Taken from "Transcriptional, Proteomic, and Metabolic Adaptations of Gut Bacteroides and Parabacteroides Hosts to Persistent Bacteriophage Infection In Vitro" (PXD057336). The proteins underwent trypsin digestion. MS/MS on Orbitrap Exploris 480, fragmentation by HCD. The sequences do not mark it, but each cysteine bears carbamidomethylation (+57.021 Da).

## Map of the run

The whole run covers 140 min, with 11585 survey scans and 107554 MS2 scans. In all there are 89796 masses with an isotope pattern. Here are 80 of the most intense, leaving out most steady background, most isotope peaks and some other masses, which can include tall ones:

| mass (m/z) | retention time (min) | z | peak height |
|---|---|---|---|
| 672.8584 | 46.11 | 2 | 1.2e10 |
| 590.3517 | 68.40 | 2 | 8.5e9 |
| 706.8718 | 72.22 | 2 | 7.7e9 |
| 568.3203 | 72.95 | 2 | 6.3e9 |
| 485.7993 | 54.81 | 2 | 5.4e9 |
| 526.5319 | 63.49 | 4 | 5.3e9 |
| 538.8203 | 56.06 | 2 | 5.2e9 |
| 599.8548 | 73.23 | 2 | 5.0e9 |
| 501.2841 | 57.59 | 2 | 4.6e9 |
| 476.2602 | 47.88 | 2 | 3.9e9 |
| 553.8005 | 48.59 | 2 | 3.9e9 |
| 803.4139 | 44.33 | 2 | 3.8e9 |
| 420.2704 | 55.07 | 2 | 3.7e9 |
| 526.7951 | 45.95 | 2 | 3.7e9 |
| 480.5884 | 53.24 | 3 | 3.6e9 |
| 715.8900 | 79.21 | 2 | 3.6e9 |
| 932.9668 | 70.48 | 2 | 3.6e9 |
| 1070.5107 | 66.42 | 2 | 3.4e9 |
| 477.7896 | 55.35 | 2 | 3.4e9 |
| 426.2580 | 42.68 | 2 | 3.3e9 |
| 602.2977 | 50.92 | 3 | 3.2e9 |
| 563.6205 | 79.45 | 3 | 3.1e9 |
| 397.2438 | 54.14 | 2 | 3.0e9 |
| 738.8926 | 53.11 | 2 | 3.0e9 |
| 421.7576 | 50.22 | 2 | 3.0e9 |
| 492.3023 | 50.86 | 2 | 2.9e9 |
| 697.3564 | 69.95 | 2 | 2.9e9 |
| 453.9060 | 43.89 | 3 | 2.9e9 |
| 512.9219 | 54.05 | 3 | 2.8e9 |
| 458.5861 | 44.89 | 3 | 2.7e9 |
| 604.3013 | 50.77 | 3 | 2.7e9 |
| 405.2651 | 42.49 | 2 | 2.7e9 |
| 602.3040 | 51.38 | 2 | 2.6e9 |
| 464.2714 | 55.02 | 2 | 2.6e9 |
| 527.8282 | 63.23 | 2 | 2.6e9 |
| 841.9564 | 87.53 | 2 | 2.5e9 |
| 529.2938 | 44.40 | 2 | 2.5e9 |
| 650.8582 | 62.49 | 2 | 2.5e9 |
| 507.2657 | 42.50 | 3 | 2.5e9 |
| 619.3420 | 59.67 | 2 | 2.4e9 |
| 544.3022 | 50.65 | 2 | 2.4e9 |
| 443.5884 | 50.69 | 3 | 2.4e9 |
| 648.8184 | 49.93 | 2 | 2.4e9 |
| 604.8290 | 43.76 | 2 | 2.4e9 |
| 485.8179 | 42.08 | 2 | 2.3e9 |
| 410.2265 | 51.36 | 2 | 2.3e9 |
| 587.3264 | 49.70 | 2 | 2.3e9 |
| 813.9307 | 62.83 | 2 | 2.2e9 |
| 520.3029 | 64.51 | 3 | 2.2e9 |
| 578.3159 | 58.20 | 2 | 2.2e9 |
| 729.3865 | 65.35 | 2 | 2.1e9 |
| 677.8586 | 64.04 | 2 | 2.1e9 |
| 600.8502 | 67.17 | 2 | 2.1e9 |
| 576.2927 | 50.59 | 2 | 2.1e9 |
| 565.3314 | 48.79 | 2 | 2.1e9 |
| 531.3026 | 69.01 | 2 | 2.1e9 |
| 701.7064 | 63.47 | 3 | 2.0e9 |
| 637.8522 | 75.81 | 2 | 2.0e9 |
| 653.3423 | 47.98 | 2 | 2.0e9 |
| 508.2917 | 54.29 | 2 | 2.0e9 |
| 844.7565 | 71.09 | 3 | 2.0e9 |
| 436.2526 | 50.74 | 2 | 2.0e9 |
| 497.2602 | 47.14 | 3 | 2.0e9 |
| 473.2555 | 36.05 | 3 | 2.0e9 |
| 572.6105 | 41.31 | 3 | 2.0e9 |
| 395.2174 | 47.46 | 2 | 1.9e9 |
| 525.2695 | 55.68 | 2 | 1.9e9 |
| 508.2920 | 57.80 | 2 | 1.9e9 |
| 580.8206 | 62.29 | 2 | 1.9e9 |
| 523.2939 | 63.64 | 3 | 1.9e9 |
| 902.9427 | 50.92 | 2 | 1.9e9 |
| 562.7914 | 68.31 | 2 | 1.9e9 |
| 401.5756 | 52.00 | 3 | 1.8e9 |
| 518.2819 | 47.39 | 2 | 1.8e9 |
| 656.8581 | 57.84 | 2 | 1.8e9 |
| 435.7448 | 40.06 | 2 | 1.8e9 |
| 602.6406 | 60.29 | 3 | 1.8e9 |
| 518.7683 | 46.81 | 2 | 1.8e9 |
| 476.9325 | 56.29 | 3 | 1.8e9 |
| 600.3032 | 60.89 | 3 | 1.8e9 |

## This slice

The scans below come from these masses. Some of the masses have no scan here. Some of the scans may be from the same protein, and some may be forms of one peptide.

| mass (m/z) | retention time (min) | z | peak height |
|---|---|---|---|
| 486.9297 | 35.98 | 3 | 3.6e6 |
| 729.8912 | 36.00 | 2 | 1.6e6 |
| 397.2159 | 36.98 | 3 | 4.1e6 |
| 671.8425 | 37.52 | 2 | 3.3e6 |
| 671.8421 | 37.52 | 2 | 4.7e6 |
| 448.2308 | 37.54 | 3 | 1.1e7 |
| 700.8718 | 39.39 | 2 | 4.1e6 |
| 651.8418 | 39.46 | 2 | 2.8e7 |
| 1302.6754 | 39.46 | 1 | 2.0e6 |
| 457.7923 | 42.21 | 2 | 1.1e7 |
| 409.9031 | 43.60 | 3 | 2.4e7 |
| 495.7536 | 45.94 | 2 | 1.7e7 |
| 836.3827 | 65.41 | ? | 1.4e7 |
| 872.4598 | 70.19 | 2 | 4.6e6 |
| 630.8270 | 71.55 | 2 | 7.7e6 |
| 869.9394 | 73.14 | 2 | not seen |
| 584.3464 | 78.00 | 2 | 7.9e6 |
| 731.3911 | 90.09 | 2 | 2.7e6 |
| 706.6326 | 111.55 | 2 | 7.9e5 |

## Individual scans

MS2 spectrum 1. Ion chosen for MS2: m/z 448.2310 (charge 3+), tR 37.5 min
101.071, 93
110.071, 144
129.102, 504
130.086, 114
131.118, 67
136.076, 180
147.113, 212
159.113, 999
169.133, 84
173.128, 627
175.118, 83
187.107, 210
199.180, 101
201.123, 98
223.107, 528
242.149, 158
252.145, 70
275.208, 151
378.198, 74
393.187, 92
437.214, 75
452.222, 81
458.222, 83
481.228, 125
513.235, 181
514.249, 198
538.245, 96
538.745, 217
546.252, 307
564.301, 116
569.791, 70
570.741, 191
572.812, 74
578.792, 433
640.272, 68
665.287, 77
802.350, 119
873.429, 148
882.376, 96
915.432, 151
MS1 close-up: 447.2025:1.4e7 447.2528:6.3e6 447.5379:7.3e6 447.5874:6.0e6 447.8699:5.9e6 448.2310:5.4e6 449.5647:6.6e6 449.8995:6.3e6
Plausible peptides:
#1 SVLQLHCDDKK (near certain, 99%)
Source protein: NAD kinase (ppnK, A0A6N2XGB6, Bacteroides intestinalis)
Marked peaks:
y1+ +K	147.113
y2+ +K	275.208
y5+ +CDD	665.287
y6+ +H	802.350
y7+ +L	915.432
y7++	458.222
y9++ +LQ	578.792
b2+ +SV	187.107
y1-H2O+	129.102
y1-NH3+	130.086
y9-H2O++	569.791
a2+	159.113
immonium Q	101.071
immonium H	110.071

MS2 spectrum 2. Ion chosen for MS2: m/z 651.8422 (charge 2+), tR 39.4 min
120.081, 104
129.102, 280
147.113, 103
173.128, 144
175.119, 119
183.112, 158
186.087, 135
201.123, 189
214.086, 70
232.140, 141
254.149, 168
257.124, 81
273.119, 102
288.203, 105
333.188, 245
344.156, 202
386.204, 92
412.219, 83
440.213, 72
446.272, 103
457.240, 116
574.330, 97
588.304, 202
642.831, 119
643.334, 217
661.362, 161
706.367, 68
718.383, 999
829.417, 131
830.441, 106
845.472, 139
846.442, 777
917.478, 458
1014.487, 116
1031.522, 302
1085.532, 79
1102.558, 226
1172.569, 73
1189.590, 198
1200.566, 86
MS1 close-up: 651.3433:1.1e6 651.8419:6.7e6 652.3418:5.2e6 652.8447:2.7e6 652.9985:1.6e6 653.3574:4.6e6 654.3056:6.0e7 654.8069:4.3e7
Plausible peptides:
#1 ISANAQGSQITGR (near certain, 99%)
Source protein: DUF3857 domain-containing protein (DWX27_19230, A0AAQ0LK35, Bacteroides intestinalis)
Marked peaks:
y1+ +R	175.119
y2+ +G	232.140
y3+ +T	333.188
y4+ +I	446.272
y5+ +Q	574.330
y6+ +S	661.362
y7+ +G	718.383
y8+ +Q	846.442
y9+ +A	917.478
y10+ +N	1031.522
y11+ +A	1102.558
y12+ +S	1189.590
b2+ +IS	201.123
b4+ +AN	386.204
b5+ +A	457.240
y8-NH3+	829.417
y10-NH3+	1014.487
y11-NH3+	1085.532
y12-NH3+	1172.569
b2-H2O+	183.112
b3-H2O+	254.149
b5-NH3+	440.213
a2+	173.128
precursor-H2O++	642.831
precursor-NH3++	643.334
internal-AN	186.087
internal-ANA	257.124
internal-SAN	273.119
internal-SANA	344.156

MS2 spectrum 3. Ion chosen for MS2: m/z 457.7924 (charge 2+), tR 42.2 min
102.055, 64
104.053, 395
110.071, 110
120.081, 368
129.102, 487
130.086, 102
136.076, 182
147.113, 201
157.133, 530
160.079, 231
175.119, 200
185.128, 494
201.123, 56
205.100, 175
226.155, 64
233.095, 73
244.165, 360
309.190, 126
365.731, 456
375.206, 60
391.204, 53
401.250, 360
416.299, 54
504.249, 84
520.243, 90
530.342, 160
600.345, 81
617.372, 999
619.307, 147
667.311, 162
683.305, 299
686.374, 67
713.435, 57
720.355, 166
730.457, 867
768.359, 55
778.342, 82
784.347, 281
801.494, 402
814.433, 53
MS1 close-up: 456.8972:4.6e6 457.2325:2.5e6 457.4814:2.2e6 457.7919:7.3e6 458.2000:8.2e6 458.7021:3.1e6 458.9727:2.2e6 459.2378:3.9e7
Plausible peptides:
#1 LAISNLKR (very likely, 95%)
Source protein: DUF3857 domain-containing protein (DWX27_19230, A0AAQ0LK35, Bacteroides intestinalis)
Marked peaks:
y1+ +R	175.119
y3+ +LK	416.299
y4+ +N	530.342
y5+ +S	617.372
y5++	309.190
y6+ +I	730.457
y6++	365.731
y7+ +A	801.494
y7++	401.250
b2+ +LA	185.128
y5-NH3+	600.345
y6-NH3+	713.435
a2+	157.133
internal-IS	201.123
Likely co-fragmented peptide: M(ox)TYEMPK (2+), giving y1+ 147.113, y2+ 244.165, y3+ 375.206, y4+ 504.249, y5+ 667.311, y6+ 768.359

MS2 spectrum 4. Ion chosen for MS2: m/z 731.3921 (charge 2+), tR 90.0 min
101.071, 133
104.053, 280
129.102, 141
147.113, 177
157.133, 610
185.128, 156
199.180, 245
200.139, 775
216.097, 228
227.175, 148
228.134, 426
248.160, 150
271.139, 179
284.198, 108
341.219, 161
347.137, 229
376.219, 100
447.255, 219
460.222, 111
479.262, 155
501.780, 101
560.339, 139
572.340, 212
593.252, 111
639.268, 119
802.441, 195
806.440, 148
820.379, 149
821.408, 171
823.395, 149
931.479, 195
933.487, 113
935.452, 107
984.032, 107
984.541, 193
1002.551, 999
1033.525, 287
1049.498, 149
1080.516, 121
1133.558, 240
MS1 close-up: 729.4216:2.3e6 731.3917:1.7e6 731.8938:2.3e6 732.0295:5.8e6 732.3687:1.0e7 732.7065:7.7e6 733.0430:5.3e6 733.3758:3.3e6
Plausible peptides:
#1 SAGMLPVSFPSLQK (very likely, 90%)
Source protein: DUF3857 domain-containing protein (DWX27_19230, A0AAQ0LK35, Bacteroides intestinalis)
Marked peaks:
y1+ +K	147.113
y5+	572.340
y7+ +SF	806.440
y9+ +PV	1002.551
y9++	501.780
b3+ +SAG	216.097
b4+ +M	347.137
b5+ +L	460.222
y1-H2O+	129.102
y9-H2O+	984.541
immonium Q	101.071
immonium M	104.053
Likely co-fragmented peptide: NIISNYDLQMAENQLAQTK (3+), giving b2+ 228.134, y2+ 248.160, b3+ 341.219, y3+ 376.219, y4+ 447.255, y5+ 560.339, y7+ 802.441, b7+ 820.379, y8+ 931.479, y10+ 1133.558

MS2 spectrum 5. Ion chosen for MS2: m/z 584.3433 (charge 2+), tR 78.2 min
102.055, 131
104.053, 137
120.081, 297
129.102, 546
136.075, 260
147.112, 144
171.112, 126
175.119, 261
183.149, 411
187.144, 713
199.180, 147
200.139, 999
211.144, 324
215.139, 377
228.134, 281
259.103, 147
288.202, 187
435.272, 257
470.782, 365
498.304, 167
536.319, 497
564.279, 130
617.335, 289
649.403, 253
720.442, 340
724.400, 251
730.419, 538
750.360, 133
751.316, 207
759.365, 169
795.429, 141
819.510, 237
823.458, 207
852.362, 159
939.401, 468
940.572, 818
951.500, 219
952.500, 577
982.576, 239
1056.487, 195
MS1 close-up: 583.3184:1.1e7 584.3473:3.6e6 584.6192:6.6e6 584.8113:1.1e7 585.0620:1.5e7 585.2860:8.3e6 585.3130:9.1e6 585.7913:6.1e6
Plausible peptides:
#1 NIPILGINTGR (very likely, 90%)
Source protein: NAD kinase (ppnK, A0A6N2XGB6, Bacteroides intestinalis)
Marked peaks:
y1+ +R	175.119
y6+	617.335
y7+ +L	730.419
y9++ +PI	470.782
b2+ +NI	228.134
a2+	200.139
Likely co-fragmented peptide: ILRDPEASDNDKYVALTFLR (4+), giving y2+ 288.202, y3+ 435.272, b4+ 498.304, y4+ 536.319, y5+ 649.403, y6+ 720.442, b6+ 724.400, b7+ 795.429, y7+ 819.510, y8+ 982.576

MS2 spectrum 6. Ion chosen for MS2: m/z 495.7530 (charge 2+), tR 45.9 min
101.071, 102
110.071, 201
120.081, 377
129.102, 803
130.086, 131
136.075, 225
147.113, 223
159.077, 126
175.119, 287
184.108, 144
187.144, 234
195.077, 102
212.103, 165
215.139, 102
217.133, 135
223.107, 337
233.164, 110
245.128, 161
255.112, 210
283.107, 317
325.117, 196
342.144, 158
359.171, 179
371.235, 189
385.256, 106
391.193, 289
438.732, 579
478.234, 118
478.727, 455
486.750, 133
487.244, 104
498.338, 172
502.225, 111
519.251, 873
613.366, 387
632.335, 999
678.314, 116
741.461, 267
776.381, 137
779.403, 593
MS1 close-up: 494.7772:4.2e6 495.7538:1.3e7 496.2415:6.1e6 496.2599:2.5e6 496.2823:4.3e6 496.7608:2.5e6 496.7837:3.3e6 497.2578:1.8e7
Plausible peptides:
#1 NPFIQSER (near certain, 99%)
Source protein: DUF3857 domain-containing protein (DWX27_19230, A0AAQ0LK35, Bacteroides intestinalis)
Marked peaks:
y1+ +R	175.119
y3+ +SE	391.193
y4+ +Q	519.251
y5+ +I	632.335
y6+ +F	779.403
y7++ +P	438.732
b2+ +NP	212.103
b3+ +F	359.171
y4-NH3+	502.225
b2-NH3+	195.077
b3-NH3+	342.144
a2+	184.108
precursor-H2O++	486.750
precursor-NH3++	487.244
internal-PF-CO	217.133
internal-PF	245.128
immonium Q	101.071
immonium F	120.081
Likely co-fragmented peptide: SYKDLPLR (2+), giving y3+ 385.256, y4+ 498.338, y5+ 613.366, y6+ 741.461

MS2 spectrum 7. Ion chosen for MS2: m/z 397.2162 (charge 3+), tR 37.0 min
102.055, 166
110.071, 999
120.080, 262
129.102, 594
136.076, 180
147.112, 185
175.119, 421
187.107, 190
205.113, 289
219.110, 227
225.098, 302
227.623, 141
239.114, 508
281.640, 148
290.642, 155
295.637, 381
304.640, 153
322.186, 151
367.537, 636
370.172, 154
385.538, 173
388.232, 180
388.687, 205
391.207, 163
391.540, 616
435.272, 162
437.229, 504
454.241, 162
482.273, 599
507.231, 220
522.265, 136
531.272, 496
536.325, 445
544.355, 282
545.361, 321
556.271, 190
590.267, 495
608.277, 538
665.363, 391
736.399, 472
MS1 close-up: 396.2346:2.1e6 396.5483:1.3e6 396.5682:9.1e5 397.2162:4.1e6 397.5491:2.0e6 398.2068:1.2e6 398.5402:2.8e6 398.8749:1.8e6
Plausible peptides:
#1 KSTHAETLFR (near certain, 99%)
Source protein: NAD kinase (ppnK, A0A6N2XGB6, Bacteroides intestinalis)
Marked peaks:
y1+ +R	175.119
y2+ +F	322.186
y3+ +L	435.272
y4+ +T	536.325
y5+ +E	665.363
y6+ +A	736.399
y7++ +H	437.229
y9++ +ST	531.272
b4+	454.241
b4++	227.623
y9-H2O++	522.265
b4-NH3++	219.110
precursor-H2O+++	391.207
precursor-NH3+++	391.540
internal-TH	239.114
immonium E	102.055
immonium H	110.071
immonium F	120.080

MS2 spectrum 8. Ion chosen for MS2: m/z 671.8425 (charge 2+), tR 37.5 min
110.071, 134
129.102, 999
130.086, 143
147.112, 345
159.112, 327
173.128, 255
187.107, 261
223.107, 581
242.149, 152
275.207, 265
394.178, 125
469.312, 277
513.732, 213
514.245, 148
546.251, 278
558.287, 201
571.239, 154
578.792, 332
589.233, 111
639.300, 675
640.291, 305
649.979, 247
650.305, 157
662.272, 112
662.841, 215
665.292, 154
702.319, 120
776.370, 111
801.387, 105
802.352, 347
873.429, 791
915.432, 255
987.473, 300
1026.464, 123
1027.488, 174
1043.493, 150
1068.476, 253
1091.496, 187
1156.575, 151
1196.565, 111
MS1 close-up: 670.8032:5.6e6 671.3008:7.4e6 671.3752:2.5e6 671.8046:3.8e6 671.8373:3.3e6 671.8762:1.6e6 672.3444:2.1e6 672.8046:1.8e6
Same neutral mass as scan 1, in a different charge state and at about the same time. Recurring here: scan 1's b2+, y1+, y2+, y5+, y6+, y7+ and y9++.
Plausible peptides:
#1 SVLQLHCDDKK (near certain, 99%)
Source protein: NAD kinase (ppnK, A0A6N2XGB6, Bacteroides intestinalis)
Marked peaks:
y1+ +K	147.112
y2+ +K	275.207
y5+ +CDD	665.292
y6+ +H	802.352
y7+ +L	915.432
y8+ +Q	1043.493
y9+ +L	1156.575
y9++	578.792
b2+ +SV	187.107
b9+	1068.476
b10+ +K	1196.565
y1-H2O+	129.102
y1-NH3+	130.086
y8-NH3+	1026.464
y8-NH3++	513.732
a2+	159.112
precursor-H2O++	662.841
immonium H	110.071
Likely co-fragmented peptide: SYGGSHIVM(ox)SCK (2+), giving y3+ 394.178, b6+ 589.233, b7+ 702.319, b8+ 801.387, y10+ 1091.496

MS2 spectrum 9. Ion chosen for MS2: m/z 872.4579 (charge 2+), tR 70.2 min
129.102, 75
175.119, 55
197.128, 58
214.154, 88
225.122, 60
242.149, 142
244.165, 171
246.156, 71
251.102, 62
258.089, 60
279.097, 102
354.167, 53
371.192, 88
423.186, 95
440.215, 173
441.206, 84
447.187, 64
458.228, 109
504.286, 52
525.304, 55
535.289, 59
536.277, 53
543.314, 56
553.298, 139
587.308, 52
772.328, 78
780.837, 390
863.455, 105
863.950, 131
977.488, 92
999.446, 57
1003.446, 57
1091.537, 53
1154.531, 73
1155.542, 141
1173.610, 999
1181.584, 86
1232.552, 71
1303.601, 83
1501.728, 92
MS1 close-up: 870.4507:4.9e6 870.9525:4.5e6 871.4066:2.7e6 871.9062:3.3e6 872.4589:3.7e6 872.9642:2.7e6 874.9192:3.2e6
Plausible peptides:
#1 QLESIPVSSASEALQGK (very likely, 90%)
Source protein: TonB dependent receptor (BILFYP9_03306, A0A6N2WFB0, Bacteroides intestinalis)
Marked peaks:
y10+	977.488
y12+ +PV	1173.610
y12++	587.308
b2+ +QL	242.149
b3+ +E	371.192
b4+ +S	458.228
y1-H2O+	129.102
b2-NH3+	225.122
b3-NH3+	354.167
b4-H2O+	440.215
b5-H2O+	553.298
a2+	214.154
precursor-H2O++	863.455
precursor-NH3++	863.950
internal-PV	197.128

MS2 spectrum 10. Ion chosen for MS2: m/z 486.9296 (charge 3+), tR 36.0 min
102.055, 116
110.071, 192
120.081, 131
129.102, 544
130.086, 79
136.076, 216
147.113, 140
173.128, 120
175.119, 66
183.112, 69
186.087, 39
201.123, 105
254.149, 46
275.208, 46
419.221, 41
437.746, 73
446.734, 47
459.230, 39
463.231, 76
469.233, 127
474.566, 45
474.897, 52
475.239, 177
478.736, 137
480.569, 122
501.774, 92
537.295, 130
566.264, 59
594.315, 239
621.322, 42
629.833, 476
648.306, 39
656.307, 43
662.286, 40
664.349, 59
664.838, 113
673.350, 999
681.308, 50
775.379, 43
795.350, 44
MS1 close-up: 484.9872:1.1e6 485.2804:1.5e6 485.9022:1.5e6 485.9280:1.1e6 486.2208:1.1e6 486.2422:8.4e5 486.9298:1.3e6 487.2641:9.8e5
Plausible peptides:
#1 ISANAQGSQITGRR (near certain, 99%)
Source protein: DUF3857 domain-containing protein (DWX27_19230, A0AAQ0LK35, Bacteroides intestinalis)
Marked peaks:
y1+ +R	175.119
y8++	437.746
y9++ +Q	501.774
y10++ +A	537.295
y11++ +N	594.315
y12++ +A	629.833
y13++ +S	673.350
b2+ +IS	201.123
y12-NH3++	621.322
y13-H2O++	664.349
y13-NH3++	664.838
b2-H2O+	183.112
b3-H2O+	254.149
a2+	173.128
internal-AN	186.087

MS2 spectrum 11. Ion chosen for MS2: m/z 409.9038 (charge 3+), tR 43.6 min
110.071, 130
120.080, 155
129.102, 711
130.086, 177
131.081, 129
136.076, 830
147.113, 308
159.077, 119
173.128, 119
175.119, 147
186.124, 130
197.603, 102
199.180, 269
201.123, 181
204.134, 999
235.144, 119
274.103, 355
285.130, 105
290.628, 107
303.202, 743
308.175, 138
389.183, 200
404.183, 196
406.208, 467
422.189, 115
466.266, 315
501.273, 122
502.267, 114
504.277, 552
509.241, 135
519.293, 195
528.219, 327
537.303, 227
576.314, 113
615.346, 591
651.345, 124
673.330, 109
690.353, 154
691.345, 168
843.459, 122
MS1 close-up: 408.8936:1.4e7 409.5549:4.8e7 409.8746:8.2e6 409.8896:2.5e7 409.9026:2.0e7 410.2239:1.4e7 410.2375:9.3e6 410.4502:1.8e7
Plausible peptides:
#1 ILSADIPENKK (very likely, 90%)
Source protein: DUF3857 domain-containing protein (DWX27_19230, A0AAQ0LK35, Bacteroides intestinalis)
Marked peaks:
y1+ +K	147.113
y5+	615.346
y5++	308.175
y7+ +DI	843.459
y9++ +SA	501.273
y1-H2O+	129.102
y1-NH3+	130.086
a2+	199.180
Likely co-fragmented peptide: KYNLGNAYVGK (3+), giving y2+ 204.134, y3+ 303.202, b3+ 406.208, y4+ 466.266, b4+ 519.293, y5+ 537.303, b5+ 576.314, y6+ 651.345, b6+ 690.353

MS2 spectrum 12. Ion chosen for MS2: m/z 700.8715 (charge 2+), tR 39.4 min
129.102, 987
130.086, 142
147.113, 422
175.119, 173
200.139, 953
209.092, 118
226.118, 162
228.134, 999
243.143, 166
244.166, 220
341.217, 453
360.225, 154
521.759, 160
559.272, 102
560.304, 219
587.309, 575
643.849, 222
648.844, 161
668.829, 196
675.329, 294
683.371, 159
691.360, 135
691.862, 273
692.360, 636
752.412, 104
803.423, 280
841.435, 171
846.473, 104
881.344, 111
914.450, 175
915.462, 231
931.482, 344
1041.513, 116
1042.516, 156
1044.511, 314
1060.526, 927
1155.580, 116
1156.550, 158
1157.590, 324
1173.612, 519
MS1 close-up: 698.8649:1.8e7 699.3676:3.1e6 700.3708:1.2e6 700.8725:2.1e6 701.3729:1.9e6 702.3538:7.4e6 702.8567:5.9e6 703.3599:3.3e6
Plausible peptides:
#1 NLIEQKDAENVK (near certain, 99%)
Source protein: Magnesium transporter MgtE (mgtE, A0AAQ0LJX8, Bacteroides intestinalis)
Marked peaks:
y1+ +K	147.113
y3+ +NV	360.225
y5+ +AE	560.304
y6+ +D	675.329
y7+ +K	803.423
y8+ +Q	931.482
y9+ +E	1060.526
y10+ +I	1173.612
y10++	587.309
y11++ +L	643.849
b2+ +NL	228.134
b3+ +I	341.217
b7+	841.435
b9+ +AE	1041.513
y1-H2O+	129.102
y1-NH3+	130.086
y8-NH3+	914.450
y9-H2O+	1042.516
y9-H2O++	521.759
a2+	200.139
precursor-H2O++	691.862
precursor-NH3++	692.360

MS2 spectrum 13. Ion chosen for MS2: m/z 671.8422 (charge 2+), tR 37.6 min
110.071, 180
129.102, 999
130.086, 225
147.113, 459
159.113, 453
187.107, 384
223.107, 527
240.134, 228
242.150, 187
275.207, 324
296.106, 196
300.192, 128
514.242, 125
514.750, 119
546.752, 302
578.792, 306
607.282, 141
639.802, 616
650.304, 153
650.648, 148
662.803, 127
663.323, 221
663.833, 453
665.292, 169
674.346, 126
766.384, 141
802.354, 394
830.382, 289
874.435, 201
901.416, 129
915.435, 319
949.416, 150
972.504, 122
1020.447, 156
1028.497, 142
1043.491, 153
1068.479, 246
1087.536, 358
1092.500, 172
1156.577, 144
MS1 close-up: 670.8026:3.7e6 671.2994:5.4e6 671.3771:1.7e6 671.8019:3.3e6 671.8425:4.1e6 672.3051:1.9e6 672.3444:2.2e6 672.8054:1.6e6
The same precursor as scan 8 and at about the same time. Recurring here: that scan's y1+, y2+, y5+, y6+, y7+, y8+, y9+ and y9++.
Plausible peptides:
#1 SVLQLHCDDKK (near certain, 99%)
Source protein: NAD kinase (ppnK, A0A6N2XGB6, Bacteroides intestinalis)
Marked peaks:
y1+ +K	147.113
y2+ +K	275.207
y5+ +CDD	665.292
y6+ +H	802.354
y7+ +L	915.435
y8+ +Q	1043.491
y9+ +L	1156.577
y9++	578.792
b2+ +SV	187.107
b3+ +L	300.192
b9+	1068.479
y1-H2O+	129.102
y1-NH3+	130.086
a2+	159.113
precursor-NH3++	663.323
immonium H	110.071

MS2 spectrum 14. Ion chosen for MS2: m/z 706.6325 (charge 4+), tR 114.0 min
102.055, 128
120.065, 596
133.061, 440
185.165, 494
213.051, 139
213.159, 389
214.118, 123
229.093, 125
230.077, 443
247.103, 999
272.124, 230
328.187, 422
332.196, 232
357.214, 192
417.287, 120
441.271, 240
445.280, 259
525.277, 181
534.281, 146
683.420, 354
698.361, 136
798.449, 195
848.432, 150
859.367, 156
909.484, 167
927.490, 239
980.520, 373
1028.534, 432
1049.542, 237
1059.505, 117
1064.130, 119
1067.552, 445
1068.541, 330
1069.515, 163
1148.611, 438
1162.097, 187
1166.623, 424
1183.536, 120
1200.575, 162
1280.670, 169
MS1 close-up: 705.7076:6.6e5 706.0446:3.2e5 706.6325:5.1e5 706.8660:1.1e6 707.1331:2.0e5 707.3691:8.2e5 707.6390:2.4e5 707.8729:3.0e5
Plausible peptides: no peptide assigned
Some peaks fit a peptide that may have been co-isolated: VLDLIAHM(ox)ASVNN (2+), giving y1+ 133.061, b2+ 213.159, y2+ 247.103, b3+ 328.187, b4+ 441.271, y8+ 859.367, b8+ 909.484, b9+ 980.520, b10+ 1067.552, b11+ 1166.623, y11+ 1200.575, b12+ 1280.670

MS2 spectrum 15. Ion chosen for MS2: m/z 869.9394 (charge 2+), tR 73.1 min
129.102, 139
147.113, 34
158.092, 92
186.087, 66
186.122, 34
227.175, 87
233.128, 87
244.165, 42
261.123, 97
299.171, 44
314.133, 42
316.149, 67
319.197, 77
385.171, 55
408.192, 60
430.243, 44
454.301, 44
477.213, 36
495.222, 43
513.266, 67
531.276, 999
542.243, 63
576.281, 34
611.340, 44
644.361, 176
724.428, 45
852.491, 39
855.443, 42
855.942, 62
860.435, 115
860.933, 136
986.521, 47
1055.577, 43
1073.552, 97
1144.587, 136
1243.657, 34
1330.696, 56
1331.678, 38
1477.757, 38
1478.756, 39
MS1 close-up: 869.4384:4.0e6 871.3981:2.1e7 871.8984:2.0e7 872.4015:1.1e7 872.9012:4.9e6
Plausible peptides: not identified

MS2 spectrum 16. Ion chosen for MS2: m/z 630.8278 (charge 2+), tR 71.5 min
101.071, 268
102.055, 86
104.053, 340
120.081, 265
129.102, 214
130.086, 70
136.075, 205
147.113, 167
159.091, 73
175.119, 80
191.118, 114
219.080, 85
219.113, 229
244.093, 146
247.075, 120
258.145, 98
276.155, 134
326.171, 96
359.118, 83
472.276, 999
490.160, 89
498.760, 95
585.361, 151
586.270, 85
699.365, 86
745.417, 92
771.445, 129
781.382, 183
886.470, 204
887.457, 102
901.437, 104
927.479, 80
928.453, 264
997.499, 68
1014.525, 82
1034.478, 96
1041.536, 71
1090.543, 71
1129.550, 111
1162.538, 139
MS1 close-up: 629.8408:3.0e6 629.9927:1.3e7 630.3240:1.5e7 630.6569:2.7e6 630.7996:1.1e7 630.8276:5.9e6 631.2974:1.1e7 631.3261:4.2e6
Plausible peptides:
#1 FAIFGNTYQAK via the M+1 peak (very likely, 90%)
Source protein: NAD kinase (ppnK, A0A6N2XGB6, Bacteroides intestinalis)
Marked peaks:
y1+ +K	147.113
y7+	781.382
y8+ +F	928.453
y9+ +I	1041.536
b2+ +FA	219.113
y1-H2O+	129.102
y1-NH3+	130.086
a2+	191.118
immonium Q	101.071
immonium F	120.081
immonium Y	136.075

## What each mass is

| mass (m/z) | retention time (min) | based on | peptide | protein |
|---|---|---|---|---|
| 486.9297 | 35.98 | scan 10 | ISANAQGSQITGRR | DUF3857 domain-containing protein (A0AAQ0LK35) |
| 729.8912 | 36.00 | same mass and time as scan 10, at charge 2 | ISANAQGSQITGRR | DUF3857 domain-containing protein (A0AAQ0LK35) |
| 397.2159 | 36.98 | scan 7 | KSTHAETLFR | ppnK |
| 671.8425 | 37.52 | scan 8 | SVLQLHCDDKK | ppnK |
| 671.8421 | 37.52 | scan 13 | SVLQLHCDDKK | ppnK |
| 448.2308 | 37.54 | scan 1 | SVLQLHCDDKK | ppnK |
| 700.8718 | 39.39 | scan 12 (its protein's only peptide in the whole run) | NLIEQKDAENVK | mgtE (rests on one peptide) |
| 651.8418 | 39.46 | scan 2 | ISANAQGSQITGR | DUF3857 domain-containing protein (A0AAQ0LK35) |
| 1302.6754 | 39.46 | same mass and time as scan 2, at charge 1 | ISANAQGSQITGR | DUF3857 domain-containing protein (A0AAQ0LK35) |
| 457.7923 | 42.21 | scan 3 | LAISNLKR | DUF3857 domain-containing protein (A0AAQ0LK35) |
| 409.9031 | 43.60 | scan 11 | ILSADIPENKK | DUF3857 domain-containing protein (A0AAQ0LK35) |
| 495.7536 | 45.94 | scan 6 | NPFIQSER | DUF3857 domain-containing protein (A0AAQ0LK35) |
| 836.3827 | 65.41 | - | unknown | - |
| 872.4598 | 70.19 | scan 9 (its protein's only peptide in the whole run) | QLESIPVSSASEALQGK | TonB dependent receptor (A0A6N2WFB0) (rests on one peptide) |
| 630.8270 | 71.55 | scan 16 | FAIFGNTYQAK via the M+1 peak | ppnK |
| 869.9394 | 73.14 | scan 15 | unknown | - |
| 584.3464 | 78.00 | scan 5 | NIPILGINTGR | ppnK |
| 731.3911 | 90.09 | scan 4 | SAGMLPVSFPSLQK | DUF3857 domain-containing protein (A0AAQ0LK35) |
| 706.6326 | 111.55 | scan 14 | unknown | - |

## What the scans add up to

- Scans 1, 5, 7, 8, 13 and 16: 4 peptides of NAD kinase (ppnK, A0A6N2XGB6, Bacteroides intestinalis). These scans cover residues 3-23, 86-96 and 126-136 of its 289 residues.
- Scans 2, 3, 4, 6, 10 and 11: 6 peptides of DUF3857 domain-containing protein (DWX27_19230, A0AAQ0LK35, Bacteroides intestinalis). These scans cover residues 399-412, 454-464, 480-493, 526-533 and 573-580 of its 676 residues.